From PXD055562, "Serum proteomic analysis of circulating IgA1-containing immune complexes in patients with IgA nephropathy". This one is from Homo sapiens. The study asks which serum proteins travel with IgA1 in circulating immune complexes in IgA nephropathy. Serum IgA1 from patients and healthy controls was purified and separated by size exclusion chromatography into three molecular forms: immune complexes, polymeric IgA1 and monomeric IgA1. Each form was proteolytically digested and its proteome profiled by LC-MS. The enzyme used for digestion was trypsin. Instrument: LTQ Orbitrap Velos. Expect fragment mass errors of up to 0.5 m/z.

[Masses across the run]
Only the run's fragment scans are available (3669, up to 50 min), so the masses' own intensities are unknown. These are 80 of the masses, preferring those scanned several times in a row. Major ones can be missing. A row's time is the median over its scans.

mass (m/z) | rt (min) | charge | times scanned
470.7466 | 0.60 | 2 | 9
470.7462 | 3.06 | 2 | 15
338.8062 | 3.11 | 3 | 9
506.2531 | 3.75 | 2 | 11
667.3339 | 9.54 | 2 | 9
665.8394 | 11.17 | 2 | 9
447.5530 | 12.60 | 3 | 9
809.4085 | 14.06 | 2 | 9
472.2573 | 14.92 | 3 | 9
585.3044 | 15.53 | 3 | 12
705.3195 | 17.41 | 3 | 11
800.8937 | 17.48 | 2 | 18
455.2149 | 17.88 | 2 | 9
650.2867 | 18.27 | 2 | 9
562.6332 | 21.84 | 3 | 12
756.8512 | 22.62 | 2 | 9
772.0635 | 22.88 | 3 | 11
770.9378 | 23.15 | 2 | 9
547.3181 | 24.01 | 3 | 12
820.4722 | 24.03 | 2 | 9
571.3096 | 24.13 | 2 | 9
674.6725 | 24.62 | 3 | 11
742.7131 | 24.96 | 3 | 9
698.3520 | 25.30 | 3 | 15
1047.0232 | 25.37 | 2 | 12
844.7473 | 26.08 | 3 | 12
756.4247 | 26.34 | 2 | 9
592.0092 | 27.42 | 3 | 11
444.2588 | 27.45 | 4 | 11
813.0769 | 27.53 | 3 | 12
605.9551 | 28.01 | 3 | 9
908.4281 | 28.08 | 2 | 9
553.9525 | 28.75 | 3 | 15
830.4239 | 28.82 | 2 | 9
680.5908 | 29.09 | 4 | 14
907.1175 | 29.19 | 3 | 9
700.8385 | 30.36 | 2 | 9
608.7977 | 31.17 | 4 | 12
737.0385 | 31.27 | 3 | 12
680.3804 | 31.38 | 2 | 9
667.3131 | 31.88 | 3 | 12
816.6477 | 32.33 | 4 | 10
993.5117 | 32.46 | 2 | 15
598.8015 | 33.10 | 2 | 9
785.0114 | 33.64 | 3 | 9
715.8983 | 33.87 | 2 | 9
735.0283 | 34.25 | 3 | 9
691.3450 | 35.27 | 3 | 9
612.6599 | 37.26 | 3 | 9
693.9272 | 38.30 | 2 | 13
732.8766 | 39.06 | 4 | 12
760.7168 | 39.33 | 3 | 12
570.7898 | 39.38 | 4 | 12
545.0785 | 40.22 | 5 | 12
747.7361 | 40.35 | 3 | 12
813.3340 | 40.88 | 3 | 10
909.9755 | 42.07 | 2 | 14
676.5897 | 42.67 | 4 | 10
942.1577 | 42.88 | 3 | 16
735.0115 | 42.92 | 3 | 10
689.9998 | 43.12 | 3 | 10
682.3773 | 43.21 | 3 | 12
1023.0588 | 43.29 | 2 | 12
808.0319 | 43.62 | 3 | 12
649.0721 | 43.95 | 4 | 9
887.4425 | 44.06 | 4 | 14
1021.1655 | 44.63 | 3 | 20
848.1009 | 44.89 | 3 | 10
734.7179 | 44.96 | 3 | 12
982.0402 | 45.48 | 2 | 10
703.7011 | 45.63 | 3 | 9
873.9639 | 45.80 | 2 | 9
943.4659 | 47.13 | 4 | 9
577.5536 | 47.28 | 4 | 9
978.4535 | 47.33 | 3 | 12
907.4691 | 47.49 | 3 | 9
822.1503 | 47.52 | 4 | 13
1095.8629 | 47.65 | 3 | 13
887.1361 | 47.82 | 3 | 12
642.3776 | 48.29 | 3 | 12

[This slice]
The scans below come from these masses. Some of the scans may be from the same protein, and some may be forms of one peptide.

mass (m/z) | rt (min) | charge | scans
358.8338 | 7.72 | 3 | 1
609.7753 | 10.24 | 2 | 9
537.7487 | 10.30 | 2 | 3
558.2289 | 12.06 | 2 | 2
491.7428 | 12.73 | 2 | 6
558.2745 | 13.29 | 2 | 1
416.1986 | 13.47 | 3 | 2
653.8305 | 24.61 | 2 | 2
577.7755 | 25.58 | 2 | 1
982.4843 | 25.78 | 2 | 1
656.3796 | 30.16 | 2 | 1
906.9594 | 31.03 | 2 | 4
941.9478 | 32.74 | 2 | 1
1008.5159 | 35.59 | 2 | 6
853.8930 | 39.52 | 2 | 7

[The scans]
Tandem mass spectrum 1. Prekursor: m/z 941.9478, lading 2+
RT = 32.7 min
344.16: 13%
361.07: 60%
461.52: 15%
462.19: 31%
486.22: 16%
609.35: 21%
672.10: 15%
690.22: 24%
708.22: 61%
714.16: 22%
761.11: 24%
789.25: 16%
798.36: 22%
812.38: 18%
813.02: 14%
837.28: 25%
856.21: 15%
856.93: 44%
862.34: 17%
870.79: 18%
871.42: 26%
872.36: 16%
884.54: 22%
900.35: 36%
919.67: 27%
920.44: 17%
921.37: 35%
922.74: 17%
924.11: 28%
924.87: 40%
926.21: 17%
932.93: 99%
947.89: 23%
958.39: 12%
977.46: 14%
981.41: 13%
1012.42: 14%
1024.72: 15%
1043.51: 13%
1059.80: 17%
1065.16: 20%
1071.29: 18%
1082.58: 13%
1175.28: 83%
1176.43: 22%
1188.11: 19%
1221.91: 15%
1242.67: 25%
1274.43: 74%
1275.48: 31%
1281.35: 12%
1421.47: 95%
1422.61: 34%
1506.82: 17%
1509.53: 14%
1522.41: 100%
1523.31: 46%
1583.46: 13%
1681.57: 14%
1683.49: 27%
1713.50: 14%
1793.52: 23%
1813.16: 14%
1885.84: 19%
Hits:
1. VEKPTADAEAYVFTPNM 90%
From: Complement C1s subcomponent (C1S, P09871)
Peak annotations: 361.07 is y3; 462.19 is y4; 708.22 is y6; 871.42 is y7; 1071.29 is y9; 812.38 is b8; 1012.42 is b10; 1175.28 is b11; 1274.43 is b12; 1421.47 is b13; 1522.41 is b14; 690.22 is y6-H2O; 1509.53 is y14-NH3; 609.35 is y5 or b6-NH3; 932.93 is prec-H2O(2+); 872.36 is y7 M+1; 1176.43 is b11 M+1; 1275.48 is b12 M+1; 1422.61 is b13 M+1; 1523.31 is b14 M+1

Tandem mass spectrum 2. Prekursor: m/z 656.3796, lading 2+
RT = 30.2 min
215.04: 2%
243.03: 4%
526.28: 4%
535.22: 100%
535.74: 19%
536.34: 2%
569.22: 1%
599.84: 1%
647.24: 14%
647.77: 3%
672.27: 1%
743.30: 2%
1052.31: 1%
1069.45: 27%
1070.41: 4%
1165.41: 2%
Hits:
1. LEPTQADIALLK 99%
From: Apolipoprotein(a) (LPA, P08519)
Peak annotations: 672.27 is y6; 743.30 is y7; 1069.45 is y10; 535.22 is y10(2+); 569.22 is b5; 1165.41 is b11; 526.28 is y10-H2O(2+); 215.04 is a2; 647.24 is prec-H2O(2+); 1070.41 is y10 M+1

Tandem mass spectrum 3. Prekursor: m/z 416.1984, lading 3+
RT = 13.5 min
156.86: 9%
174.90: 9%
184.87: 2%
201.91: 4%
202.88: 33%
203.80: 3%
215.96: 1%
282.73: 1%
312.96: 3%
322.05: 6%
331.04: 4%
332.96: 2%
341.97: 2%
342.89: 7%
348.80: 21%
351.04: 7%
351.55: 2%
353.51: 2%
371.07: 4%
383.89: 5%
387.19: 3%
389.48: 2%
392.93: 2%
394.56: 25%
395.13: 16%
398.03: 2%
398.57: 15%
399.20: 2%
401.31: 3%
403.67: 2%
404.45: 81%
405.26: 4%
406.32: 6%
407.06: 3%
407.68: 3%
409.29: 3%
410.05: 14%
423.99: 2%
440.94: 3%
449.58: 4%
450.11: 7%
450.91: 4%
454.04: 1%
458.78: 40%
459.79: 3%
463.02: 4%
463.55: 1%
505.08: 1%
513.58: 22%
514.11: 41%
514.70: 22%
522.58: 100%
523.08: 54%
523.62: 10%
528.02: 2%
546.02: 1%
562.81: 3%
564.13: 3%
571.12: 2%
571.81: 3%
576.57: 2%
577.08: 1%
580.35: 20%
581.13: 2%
Hits:
1. SDQQSHLEFR 99%
From: Vitamin K-dependent protein S (PROS1, P07225)
Peak annotations: 174.90 is y1; 322.05 is y2; 564.13 is y4; 351.04 is y5(2+); 394.56 is y6(2+); 458.78 is y7(2+); 522.58 is y8(2+); 348.80 is y8(3+); 580.35 is y9(2+); 202.88 is b2; 331.04 is b3; 398.57 is b7(2+); 463.02 is b8(2+); 513.58 is y8-H2O(2+); 312.96 is b3-H2O; 410.05 is prec-H2O(3+)

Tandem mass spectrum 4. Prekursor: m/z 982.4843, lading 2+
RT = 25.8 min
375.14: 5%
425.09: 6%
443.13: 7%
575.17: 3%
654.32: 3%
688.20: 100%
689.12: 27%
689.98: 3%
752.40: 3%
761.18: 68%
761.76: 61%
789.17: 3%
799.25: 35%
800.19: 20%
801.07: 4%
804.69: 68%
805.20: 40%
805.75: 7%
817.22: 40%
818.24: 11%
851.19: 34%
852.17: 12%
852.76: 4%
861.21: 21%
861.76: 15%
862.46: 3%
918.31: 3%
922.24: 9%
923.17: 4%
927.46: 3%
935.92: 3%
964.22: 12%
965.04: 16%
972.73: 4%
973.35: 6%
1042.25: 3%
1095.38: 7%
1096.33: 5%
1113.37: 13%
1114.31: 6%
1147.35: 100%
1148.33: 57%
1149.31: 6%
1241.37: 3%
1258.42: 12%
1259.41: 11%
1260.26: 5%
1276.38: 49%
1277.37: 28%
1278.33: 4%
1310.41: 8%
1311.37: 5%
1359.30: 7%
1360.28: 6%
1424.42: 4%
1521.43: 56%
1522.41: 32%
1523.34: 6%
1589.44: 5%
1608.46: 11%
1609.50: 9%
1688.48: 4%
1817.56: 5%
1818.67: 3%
Hits:
1. EILSPNYPQAYPSEVEK 99%
From: Complement C1s subcomponent (C1S, P09871)
Peak annotations: 375.14 is y3; 688.20 is y6; 851.19 is y7; 922.24 is y8; 1147.35 is y10; 1310.41 is y11; 1424.42 is y12; 1521.43 is y13; 761.18 is y13(2+); 1608.46 is y14; 804.69 is y14(2+); 861.21 is y15(2+); 443.13 is b4; 654.32 is b6; 817.22 is b7; 1042.25 is b9; 1113.37 is b10; 1276.38 is b11; 1589.44 is b14; 1688.48 is b15; 425.09 is b4-H2O; 799.25 is b7-H2O; 1095.38 is b10-H2O; 1258.42 is b11-H2O; 789.17 is a7; 973.35 is prec-H2O(2+); 689.12 is y6 M+1; 818.24 is b7 M+1; 852.17 is y7 M+1; 923.17 is y8 M+1; 1114.31 is b10 M+1; 1148.33 is y10 M+1; 1277.37 is b11 M+1; 1311.37 is y11 M+1; 1522.41 is y13 M+1; 1609.50 is y14 M+1

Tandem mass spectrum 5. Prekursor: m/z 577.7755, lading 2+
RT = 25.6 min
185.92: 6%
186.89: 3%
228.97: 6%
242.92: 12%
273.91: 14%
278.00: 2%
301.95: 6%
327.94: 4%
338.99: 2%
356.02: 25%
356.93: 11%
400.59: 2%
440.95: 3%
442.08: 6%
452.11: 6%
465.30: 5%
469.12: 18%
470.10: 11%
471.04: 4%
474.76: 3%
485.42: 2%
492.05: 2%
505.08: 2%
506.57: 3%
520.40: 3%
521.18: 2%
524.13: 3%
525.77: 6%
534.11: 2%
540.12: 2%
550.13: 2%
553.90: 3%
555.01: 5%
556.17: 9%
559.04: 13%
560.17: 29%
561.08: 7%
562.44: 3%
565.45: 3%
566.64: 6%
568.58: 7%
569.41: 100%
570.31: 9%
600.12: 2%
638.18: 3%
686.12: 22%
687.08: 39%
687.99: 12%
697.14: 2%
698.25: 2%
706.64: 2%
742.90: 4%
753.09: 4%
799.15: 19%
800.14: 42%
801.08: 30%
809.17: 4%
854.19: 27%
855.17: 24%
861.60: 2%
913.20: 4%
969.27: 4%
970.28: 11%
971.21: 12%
Hits:
1. NAGLIMNYCR 99%
From: Apolipoprotein(a) (LPA, P08519)
Peak annotations: 278.00 is y2; 555.01 is y4; 686.12 is y5; 799.15 is y6; 969.27 is y8; 185.92 is b2; 242.92 is b3; 356.02 is b4; 469.12 is b5; 600.12 is b6; 338.99 is b4-NH3; 452.11 is b5-NH3; 697.14 is b7-NH3; 568.58 is prec-H2O(2+)

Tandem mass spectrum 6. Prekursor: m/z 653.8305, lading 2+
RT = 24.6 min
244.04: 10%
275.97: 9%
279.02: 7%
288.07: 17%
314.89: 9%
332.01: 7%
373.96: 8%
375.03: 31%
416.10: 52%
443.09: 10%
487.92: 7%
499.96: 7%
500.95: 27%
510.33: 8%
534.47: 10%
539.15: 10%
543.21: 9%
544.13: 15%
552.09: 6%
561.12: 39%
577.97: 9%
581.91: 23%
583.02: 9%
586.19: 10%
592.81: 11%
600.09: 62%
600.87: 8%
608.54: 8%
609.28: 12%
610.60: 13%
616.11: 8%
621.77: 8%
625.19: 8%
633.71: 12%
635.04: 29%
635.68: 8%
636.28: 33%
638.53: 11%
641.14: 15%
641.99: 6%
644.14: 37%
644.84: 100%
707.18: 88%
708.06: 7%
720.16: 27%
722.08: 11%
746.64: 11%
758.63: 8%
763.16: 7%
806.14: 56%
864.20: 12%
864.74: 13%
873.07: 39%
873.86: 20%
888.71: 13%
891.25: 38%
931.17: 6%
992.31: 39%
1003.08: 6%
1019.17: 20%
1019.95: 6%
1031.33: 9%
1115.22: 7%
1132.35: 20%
Hits:
1. NAEWVYQGAIR 99%
From: Apolipoprotein B-100 (APOB, P04114)
Peak annotations: 288.07 is y2; 416.10 is y4; 544.13 is y5; 707.18 is y6; 806.14 is y7; 992.31 is y8; 561.12 is y9(2+); 314.89 is b3; 500.95 is b4; 600.09 is b5; 763.16 is b6; 891.25 is b7; 1019.17 is b9; 1132.35 is b10; 552.09 is y9-H2O(2+); 931.17 is b8-NH3; 1115.22 is b10-NH3; 644.84 is prec-H2O(2+); 708.06 is y6 M+1

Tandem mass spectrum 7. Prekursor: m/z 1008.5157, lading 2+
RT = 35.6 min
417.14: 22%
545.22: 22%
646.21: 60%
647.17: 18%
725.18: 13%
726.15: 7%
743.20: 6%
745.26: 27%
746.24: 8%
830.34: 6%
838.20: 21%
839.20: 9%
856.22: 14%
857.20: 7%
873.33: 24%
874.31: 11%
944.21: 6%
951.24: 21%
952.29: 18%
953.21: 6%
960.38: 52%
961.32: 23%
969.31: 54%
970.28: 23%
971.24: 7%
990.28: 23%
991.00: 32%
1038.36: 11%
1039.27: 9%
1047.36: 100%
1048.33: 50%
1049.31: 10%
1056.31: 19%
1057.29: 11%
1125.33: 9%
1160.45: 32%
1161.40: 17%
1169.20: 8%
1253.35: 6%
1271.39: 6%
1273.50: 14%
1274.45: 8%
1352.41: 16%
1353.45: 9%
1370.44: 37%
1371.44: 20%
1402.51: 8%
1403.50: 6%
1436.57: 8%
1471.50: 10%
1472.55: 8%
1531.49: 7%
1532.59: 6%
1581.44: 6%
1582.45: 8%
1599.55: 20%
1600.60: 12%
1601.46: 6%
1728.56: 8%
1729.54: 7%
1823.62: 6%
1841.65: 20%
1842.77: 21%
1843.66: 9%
Hits:
1. EQVQEELLSSQVTQELR 99%
From: Apolipoprotein E (APOE, P02649)
Peak annotations: 417.14 is y3; 545.22 is y4; 646.21 is y5; 745.26 is y6; 873.33 is y7; 960.38 is y8; 1047.36 is y9; 1160.45 is y10; 1273.50 is y11; 1402.51 is y12; 1531.49 is y13; 830.34 is y14(2+); 743.20 is b6; 856.22 is b7; 969.31 is b8; 1056.31 is b9; 1271.39 is b11; 1370.44 is b12; 1471.50 is b13; 1599.55 is b14; 1728.56 is b15; 1841.65 is b16; 725.18 is b6-H2O; 838.20 is b7-H2O; 951.24 is b8-H2O; 1038.36 is b9-H2O; 1125.33 is b10-H2O; 1253.35 is b11-H2O; 1352.41 is b12-H2O; 1823.62 is b16-H2O; 647.17 is y5 M+1; 746.24 is y6 M+1; 857.20 is b7 M+1; 874.31 is y7 M+1; 961.32 is y8 M+1; 970.28 is b8 M+1; 1039.27 is b9-H2O M+1; 1048.33 is y9 M+1; 1057.29 is b9 M+1; 1161.40 is y10 M+1; 1274.45 is y11 M+1; 1371.44 is b12 M+1; 1403.50 is y12 M+1; 1472.55 is b13 M+1; 1532.59 is y13 M+1; 1600.60 is b14 M+1; 1729.54 is b15 M+1; 1842.77 is b16 M+1

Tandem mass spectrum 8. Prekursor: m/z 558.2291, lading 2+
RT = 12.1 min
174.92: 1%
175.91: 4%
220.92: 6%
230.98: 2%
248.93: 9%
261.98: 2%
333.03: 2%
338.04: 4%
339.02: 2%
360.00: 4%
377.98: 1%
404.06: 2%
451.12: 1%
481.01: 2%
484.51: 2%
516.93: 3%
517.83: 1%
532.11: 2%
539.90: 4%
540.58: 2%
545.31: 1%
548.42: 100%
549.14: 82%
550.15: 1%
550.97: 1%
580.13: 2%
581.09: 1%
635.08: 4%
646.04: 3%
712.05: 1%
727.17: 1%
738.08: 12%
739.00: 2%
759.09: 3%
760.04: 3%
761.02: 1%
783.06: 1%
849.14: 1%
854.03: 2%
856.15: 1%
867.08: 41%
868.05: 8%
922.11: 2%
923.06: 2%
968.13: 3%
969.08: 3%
Hits:
1. FTECCQAADK 99%
From: Albumin (ALB, P02768)
Peak annotations: 404.06 is y4; 635.08 is y6; 738.08 is y7; 867.08 is y8; 968.13 is y9; 248.93 is b2; 360.00 is b3-H2O; 220.92 is a2; 549.14 is prec-H2O(2+); 739.00 is y7 M+1; 868.05 is y8 M+1

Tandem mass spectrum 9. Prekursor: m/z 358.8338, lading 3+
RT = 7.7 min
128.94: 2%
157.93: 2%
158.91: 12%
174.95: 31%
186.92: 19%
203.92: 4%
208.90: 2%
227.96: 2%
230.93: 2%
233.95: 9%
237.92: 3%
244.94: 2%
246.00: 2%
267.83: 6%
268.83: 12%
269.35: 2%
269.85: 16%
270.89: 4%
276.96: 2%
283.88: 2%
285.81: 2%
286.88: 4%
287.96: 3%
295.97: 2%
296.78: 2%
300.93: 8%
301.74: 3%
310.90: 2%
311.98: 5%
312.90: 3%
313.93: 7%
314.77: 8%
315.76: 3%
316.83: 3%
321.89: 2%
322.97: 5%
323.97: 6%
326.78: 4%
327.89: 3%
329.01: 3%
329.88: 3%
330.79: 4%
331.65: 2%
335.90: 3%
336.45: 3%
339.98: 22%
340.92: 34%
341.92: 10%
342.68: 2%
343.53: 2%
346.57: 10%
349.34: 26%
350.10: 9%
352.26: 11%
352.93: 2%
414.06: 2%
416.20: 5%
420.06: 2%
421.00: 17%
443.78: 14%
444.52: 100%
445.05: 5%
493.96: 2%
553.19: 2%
Hits:
1. SVIHCDADSK 85%
2. another sequence or form 15%
From: C4b-binding protein alpha chain (C4BPA, P04003)
Peak annotations: 233.95 is y2; 174.95 is y3(2+); 420.06 is y4; 444.52 is y8(2+); 186.92 is b2; 421.00 is b8(2+); 158.91 is a2

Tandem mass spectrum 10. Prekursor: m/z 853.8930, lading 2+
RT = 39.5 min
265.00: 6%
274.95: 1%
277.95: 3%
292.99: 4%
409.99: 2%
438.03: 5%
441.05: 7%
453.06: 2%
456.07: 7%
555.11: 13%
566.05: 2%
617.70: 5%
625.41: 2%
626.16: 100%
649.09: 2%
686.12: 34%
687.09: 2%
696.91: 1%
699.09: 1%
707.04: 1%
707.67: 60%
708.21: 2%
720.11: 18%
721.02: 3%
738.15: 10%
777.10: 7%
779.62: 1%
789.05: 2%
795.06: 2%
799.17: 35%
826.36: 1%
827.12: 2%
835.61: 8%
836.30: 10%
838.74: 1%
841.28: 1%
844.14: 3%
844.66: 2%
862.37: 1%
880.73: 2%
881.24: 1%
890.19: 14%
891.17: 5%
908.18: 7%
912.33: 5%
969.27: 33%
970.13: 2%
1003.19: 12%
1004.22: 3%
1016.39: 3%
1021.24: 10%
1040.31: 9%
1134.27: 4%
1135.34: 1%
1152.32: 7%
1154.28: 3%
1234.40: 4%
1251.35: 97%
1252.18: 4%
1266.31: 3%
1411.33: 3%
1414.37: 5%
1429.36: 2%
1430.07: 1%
Relative to scan 5, this peptide measures about 552.24 Da heavier. Shared peaks include that scan's y2, y4, y5, y6 and y8. Shifted by that mass: that scan's b2 to 738.15 (b6 here), b4 to 908.18 (b8 here), b5 to 1021.24 (b9 here), b6 to 1152.32 (b10 here).
Hits:
1. EYYPNAGLIMNYCR 90%
From: Apolipoprotein(a) (LPA, P08519)
Peak annotations: 277.95 is y2; 441.05 is y3; 555.11 is y4; 686.12 is y5; 799.17 is y6; 912.33 is y7; 969.27 is y8; 1040.31 is y9; 1154.28 is y10; 1251.35 is y11; 626.16 is y11(2+); 1414.37 is y12; 707.67 is y12(2+); 292.99 is b2; 456.07 is b3; 738.15 is b6; 908.18 is b8; 1021.24 is b9; 1152.32 is b10; 1266.31 is b11; 1429.36 is b12; 1234.40 is y11-NH3; 274.95 is b2-H2O; 438.03 is b3-H2O; 649.09 is b5-H2O; 720.11 is b6-H2O; 777.10 is b7-H2O; 890.19 is b8-H2O; 1003.19 is b9-H2O; 1134.27 is b10-H2O; 1411.33 is b12-H2O; 265.00 is a2; 687.09 is y5 M+1; 970.13 is y8 M+1; 1252.18 is y11 M+1

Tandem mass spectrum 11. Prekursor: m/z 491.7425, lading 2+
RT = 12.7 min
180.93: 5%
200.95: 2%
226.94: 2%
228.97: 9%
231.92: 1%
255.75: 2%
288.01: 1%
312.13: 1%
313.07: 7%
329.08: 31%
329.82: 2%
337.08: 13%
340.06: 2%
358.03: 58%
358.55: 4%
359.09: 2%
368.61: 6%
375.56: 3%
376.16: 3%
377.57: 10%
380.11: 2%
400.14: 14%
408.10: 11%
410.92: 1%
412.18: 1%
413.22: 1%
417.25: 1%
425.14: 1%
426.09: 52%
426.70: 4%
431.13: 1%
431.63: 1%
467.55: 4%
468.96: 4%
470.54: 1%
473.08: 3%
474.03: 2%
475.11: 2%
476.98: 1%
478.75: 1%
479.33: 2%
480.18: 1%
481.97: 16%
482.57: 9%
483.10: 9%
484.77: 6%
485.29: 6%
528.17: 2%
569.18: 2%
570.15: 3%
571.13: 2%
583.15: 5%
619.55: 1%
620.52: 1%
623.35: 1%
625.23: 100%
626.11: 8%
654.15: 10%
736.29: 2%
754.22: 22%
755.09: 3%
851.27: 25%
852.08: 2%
Hits:
1. MPEAGPAPGR 75%
2. another sequence or form 25%
Peak annotations: 329.08 is y3; 400.14 is y4; 625.23 is y7; 313.07 is y7(2+); 754.22 is y8; 377.57 is y8(2+); 851.27 is y9; 426.09 is y9(2+); 228.97 is b2; 358.03 is b3; 583.15 is b6; 654.15 is b7; 736.29 is y8-H2O; 368.61 is y8-H2O(2+); 200.95 is a2; 482.57 is prec-H2O(2+); 626.11 is y7 M+1; 755.09 is y8 M+1; 852.08 is y9 M+1

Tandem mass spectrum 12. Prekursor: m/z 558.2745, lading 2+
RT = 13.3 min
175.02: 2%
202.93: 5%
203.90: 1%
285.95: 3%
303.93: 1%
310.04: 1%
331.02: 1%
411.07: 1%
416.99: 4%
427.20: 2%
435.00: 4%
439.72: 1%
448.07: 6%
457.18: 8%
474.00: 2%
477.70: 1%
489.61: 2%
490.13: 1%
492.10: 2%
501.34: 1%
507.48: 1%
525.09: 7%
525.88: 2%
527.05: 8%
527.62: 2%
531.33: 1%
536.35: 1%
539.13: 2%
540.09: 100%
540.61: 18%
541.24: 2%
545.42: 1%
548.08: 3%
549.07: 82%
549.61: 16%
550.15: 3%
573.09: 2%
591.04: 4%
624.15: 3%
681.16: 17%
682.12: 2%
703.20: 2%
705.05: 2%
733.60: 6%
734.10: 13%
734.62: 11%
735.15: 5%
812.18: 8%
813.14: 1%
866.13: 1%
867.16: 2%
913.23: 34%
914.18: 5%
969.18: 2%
Hits:
1. TTTMGVNTYK 99%
From: Complement C1r subcomponent (C1R, P00736)
Peak annotations: 525.09 is y4; 624.15 is y5; 681.16 is y6; 812.18 is y7; 913.23 is y8; 457.18 is y8(2+); 202.93 is b2; 435.00 is b4; 591.04 is b6; 969.18 is b9; 448.07 is y8-H2O(2+); 285.95 is b3-H2O; 416.99 is b4-H2O; 573.09 is b6-H2O; 549.07 is prec-H2O(2+); 682.12 is y6 M+1; 813.14 is y7 M+1; 914.18 is y8 M+1

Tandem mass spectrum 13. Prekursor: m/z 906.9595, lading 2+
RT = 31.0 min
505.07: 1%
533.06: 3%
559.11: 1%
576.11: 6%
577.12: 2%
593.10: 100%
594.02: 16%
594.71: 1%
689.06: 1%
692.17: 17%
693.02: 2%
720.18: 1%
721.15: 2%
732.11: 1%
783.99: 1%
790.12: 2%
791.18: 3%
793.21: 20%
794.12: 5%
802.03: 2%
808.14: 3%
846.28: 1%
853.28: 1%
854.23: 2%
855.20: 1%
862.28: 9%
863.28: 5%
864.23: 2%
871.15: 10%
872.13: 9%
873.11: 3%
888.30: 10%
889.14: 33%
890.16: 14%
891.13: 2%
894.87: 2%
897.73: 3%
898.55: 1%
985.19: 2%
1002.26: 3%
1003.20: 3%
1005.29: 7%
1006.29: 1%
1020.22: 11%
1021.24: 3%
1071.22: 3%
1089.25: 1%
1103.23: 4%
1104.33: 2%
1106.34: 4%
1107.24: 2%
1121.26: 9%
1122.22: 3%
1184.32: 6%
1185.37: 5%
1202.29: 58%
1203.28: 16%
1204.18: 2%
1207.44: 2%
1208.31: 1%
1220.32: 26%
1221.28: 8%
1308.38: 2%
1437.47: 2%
Hits:
1. NNFETTTVITVPTGYR 99%
From: Complement C1r subcomponent (C1R, P00736)
Peak annotations: 593.10 is y5; 692.17 is y6; 793.21 is y7; 1005.29 is y9; 1106.34 is y10; 808.14 is b7; 1020.22 is b9; 1121.26 is b10; 1220.32 is b11; 576.11 is y5-NH3; 888.30 is y8-H2O; 791.18 is b7-NH3; 889.14 is b8-H2O; 1002.26 is b9-H2O; 1003.20 is b9-NH3; 1103.23 is b10-H2O; 1202.29 is b11-H2O; 897.73 is prec-H2O(2+); 577.12 is y5-NH3 M+1; 594.02 is y5 M+1; 693.02 is y6 M+1; 794.12 is y7 M+1; 1006.29 is y9 M+1; 1021.24 is b9 M+1; 1107.24 is y10 M+1; 1122.22 is b10 M+1; 1203.28 is b11-H2O M+1; 1221.28 is b11 M+1

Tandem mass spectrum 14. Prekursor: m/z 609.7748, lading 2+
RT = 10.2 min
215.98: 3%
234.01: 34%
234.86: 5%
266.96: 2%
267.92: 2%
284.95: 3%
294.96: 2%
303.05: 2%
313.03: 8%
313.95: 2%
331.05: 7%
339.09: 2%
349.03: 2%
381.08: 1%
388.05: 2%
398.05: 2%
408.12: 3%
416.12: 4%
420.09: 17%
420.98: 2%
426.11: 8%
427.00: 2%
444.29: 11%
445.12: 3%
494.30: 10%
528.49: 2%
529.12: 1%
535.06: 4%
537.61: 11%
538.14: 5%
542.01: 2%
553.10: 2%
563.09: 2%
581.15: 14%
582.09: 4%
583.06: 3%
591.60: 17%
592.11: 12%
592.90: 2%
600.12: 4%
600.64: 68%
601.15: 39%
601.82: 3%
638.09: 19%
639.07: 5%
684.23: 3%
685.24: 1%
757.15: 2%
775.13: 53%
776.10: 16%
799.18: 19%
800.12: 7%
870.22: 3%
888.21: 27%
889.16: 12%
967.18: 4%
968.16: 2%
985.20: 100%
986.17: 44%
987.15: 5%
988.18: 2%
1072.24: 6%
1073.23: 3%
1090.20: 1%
Hits:
1. GSSVIHCDADSK 99%
From: C4b-binding protein alpha chain (C4BPA, P04003)
Peak annotations: 234.01 is y2; 349.03 is y3; 420.09 is y4; 535.06 is y5; 638.09 is y6; 775.13 is y7; 888.21 is y8; 494.30 is y9(2+); 537.61 is y10(2+); 581.15 is b6; 684.23 is b7; 799.18 is b8; 985.20 is b10; 1072.24 is b11; 215.98 is y2-H2O; 313.03 is b4-H2O; 426.11 is b5-H2O; 967.18 is b10-H2O; 416.12 is a5; 444.29 is b5 or y8(2+); 600.64 is prec-H2O(2+); 420.98 is y4 M+1; 427.00 is b5-H2O M+1; 582.09 is b6 M+1; 639.07 is y6 M+1; 685.24 is b7 M+1; 776.10 is y7 M+1; 800.12 is b8 M+1; 889.16 is y8 M+1; 968.16 is b10-H2O M+1; 986.17 is b10 M+1; 1073.23 is b11 M+1

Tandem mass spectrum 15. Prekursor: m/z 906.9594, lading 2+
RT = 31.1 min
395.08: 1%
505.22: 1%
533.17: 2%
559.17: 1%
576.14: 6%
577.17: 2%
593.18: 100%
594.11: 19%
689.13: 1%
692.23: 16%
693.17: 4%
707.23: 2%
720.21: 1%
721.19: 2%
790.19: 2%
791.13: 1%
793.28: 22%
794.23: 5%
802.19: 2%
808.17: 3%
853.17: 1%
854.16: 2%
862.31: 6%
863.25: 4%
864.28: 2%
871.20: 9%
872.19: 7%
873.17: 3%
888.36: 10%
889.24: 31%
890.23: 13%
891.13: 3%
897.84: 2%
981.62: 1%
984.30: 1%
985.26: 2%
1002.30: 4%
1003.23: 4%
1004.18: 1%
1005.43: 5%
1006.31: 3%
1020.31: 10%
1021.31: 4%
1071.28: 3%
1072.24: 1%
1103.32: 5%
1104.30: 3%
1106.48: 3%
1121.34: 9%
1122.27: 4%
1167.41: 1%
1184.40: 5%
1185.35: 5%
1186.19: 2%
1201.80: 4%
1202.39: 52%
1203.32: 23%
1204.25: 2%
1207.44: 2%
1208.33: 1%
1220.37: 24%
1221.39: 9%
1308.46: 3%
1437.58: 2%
The same precursor as scan 13 and at about the same time. The peaks in common include that scan's b9, b10, b11, y5, y6, y7, y9 and y10.
Hits:
1. NNFETTTVITVPTGYR 99%
From: Complement C1r subcomponent (C1R, P00736)
Peak annotations: 395.08 is y3; 593.18 is y5; 692.23 is y6; 793.28 is y7; 1005.43 is y9; 1106.48 is y10; 1308.46 is y12; 808.17 is b7; 1020.31 is b9; 1121.34 is b10; 1220.37 is b11; 576.14 is y5-NH3; 888.36 is y8-H2O; 889.24 is b8-H2O; 1002.30 is b9-H2O; 1103.32 is b10-H2O; 1202.39 is b11-H2O; 897.84 is prec-H2O(2+); 577.17 is y5-NH3 M+1; 594.11 is y5 M+1; 693.17 is y6 M+1; 794.23 is y7 M+1; 1006.31 is y9 M+1; 1021.31 is b9 M+1; 1122.27 is b10 M+1; 1203.32 is b11-H2O M+1; 1221.39 is b11 M+1

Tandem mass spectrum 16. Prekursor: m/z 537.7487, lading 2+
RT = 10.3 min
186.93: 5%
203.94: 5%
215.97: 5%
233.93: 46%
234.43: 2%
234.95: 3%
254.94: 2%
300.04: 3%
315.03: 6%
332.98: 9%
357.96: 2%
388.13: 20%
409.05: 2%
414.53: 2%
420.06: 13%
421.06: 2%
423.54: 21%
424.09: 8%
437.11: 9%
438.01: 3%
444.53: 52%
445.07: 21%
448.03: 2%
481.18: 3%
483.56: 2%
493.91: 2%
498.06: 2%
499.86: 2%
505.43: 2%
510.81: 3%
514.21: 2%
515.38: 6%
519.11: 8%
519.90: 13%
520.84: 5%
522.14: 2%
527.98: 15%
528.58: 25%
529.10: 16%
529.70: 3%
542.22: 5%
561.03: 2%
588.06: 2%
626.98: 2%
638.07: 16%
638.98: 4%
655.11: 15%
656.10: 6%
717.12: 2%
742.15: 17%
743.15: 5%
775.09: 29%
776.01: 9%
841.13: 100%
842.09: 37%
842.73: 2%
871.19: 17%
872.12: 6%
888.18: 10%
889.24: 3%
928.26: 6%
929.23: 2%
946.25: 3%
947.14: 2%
The same neutral mass as scan 9, in a different charge state, but 3 min later. Recurring here: that scan's b2, y2, y4 and y8(2+).
Hits:
1. SVIHCDADSK 99%
From: C4b-binding protein alpha chain (C4BPA, P04003)
Peak annotations: 233.93 is y2; 420.06 is y4; 638.07 is y6; 775.09 is y7; 388.13 is y7(2+); 888.18 is y8; 444.53 is y8(2+); 186.93 is b2; 300.04 is b3; 437.11 is b4; 655.11 is b6; 841.13 is b8; 928.26 is b9; 215.97 is y2-H2O; 871.19 is y8-NH3; 522.14 is b5-H2O; 409.05 is a4; 528.58 is prec-H2O(2+); 421.06 is y4 M+1; 438.01 is b4 M+1; 638.98 is y6 M+1; 656.10 is b6 M+1; 776.01 is y7 M+1; 842.09 is b8 M+1; 872.12 is y8-NH3 M+1; 889.24 is y8 M+1; 929.23 is b9 M+1

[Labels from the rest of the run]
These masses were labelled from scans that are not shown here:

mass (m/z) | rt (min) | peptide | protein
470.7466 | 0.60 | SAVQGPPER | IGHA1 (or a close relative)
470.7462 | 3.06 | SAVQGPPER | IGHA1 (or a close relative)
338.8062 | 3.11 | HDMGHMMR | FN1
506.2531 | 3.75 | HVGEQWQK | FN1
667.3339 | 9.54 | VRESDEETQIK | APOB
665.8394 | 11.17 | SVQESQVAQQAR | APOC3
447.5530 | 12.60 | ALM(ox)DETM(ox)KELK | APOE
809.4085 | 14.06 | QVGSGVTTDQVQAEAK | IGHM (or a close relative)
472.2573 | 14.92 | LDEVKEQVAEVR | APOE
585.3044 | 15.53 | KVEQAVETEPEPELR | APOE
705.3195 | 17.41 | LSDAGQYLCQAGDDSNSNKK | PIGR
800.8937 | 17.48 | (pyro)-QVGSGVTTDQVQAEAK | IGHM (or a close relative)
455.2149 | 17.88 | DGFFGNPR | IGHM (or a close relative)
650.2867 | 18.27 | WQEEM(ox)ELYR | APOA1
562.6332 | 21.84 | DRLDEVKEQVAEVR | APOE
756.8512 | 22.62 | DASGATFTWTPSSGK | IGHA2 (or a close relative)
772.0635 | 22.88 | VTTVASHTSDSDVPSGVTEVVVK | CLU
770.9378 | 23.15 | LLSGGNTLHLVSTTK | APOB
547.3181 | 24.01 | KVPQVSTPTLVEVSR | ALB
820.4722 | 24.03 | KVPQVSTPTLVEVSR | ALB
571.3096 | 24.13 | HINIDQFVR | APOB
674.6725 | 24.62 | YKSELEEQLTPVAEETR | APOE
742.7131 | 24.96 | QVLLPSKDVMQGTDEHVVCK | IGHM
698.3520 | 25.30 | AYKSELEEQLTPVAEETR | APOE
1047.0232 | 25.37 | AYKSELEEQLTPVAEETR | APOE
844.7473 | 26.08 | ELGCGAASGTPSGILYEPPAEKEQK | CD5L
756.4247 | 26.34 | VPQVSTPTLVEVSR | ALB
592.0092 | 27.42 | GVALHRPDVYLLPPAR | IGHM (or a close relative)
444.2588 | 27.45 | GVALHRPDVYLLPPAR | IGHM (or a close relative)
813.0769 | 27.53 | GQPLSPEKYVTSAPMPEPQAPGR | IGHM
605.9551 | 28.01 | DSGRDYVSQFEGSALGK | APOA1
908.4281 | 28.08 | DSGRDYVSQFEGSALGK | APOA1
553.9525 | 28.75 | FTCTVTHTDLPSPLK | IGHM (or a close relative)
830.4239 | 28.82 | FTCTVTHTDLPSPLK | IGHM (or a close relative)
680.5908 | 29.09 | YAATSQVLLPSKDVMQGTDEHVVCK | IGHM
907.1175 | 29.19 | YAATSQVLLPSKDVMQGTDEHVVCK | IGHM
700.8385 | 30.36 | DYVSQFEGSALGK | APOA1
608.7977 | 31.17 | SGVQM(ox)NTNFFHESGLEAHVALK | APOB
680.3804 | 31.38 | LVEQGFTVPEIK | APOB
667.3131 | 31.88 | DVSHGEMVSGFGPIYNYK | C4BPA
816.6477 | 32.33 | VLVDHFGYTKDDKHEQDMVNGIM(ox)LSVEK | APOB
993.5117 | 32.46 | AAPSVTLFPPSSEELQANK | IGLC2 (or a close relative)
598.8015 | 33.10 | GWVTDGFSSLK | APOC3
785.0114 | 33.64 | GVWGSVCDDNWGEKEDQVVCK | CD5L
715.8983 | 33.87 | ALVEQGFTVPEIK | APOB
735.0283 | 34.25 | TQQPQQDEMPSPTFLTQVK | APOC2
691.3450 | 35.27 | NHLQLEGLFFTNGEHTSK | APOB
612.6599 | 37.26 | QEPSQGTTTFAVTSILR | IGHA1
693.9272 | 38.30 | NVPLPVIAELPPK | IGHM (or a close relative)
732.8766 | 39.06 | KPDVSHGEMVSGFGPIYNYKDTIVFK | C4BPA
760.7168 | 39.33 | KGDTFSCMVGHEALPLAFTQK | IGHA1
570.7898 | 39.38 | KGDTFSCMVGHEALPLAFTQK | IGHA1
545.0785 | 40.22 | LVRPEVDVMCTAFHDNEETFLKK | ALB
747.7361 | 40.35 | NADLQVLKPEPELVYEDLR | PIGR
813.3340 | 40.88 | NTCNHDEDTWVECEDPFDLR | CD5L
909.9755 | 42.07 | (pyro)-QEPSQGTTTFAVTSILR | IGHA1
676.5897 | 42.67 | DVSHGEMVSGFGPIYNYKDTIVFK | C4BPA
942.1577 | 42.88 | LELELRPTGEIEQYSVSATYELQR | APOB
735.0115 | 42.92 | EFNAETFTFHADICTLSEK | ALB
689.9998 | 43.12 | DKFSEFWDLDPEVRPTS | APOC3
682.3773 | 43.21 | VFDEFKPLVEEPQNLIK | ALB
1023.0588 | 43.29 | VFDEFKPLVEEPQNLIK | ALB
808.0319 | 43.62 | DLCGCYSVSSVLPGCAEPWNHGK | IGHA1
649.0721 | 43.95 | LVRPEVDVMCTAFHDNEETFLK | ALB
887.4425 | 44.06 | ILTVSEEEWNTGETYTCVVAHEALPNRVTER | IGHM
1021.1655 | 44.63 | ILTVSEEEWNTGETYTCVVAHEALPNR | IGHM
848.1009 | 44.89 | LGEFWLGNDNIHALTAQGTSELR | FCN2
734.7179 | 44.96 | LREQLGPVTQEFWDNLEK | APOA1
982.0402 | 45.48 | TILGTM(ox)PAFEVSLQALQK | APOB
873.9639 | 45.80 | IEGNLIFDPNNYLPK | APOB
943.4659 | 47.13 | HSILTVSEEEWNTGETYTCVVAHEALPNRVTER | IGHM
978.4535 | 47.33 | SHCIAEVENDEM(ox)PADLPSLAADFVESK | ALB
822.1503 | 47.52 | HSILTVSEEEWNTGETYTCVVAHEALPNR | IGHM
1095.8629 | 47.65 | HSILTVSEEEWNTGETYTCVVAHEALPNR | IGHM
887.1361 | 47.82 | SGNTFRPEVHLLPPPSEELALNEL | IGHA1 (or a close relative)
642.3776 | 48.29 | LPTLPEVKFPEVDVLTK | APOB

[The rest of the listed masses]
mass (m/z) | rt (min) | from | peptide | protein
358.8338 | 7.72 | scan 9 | SVIHCDADSK | C4BPA
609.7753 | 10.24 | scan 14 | GSSVIHCDADSK | C4BPA
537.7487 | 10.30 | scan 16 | SVIHCDADSK | C4BPA
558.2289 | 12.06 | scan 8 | FTECCQAADK | ALB
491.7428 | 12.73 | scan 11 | MPEAGPAPGR (uncertain) | -
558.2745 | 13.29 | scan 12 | TTTMGVNTYK | C1R
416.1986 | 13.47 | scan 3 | SDQQSHLEFR | PROS1
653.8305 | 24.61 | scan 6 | NAEWVYQGAIR | APOB
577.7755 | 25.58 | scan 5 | NAGLIMNYCR | LPA
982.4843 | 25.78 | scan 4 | EILSPNYPQAYPSEVEK | C1S
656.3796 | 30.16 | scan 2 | LEPTQADIALLK | LPA
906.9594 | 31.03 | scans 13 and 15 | NNFETTTVITVPTGYR | C1R
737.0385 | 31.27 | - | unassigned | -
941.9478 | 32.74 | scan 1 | VEKPTADAEAYVFTPNM | C1S
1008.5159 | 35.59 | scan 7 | EQVQEELLSSQVTQELR | APOE
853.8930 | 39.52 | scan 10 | EYYPNAGLIMNYCR | LPA
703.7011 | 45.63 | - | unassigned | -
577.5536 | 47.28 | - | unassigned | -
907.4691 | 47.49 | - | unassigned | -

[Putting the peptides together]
- Scans 1 and 4: 2 peptides of Complement C1s subcomponent (C1S, P09871). These scans cover residues 22-38 and 600-616 of its 688 residues.
- Scans 2, 5 and 10: 3 peptides of Apolipoprotein(a) (LPA, P08519). These scans cover residues 69-78, 179-192 and 1898-1909 of its 2040 residues.
- Scans 9, 14 and 16: 2 peptides of C4b-binding protein alpha chain (C4BPA, P04003). These scans cover residues 275-286 of its 597 residues.
- Scans 12, 13 and 15: 2 peptides of Complement C1r subcomponent (C1R, P00736). These scans cover residues 40-55 and 390-399 of its 705 residues.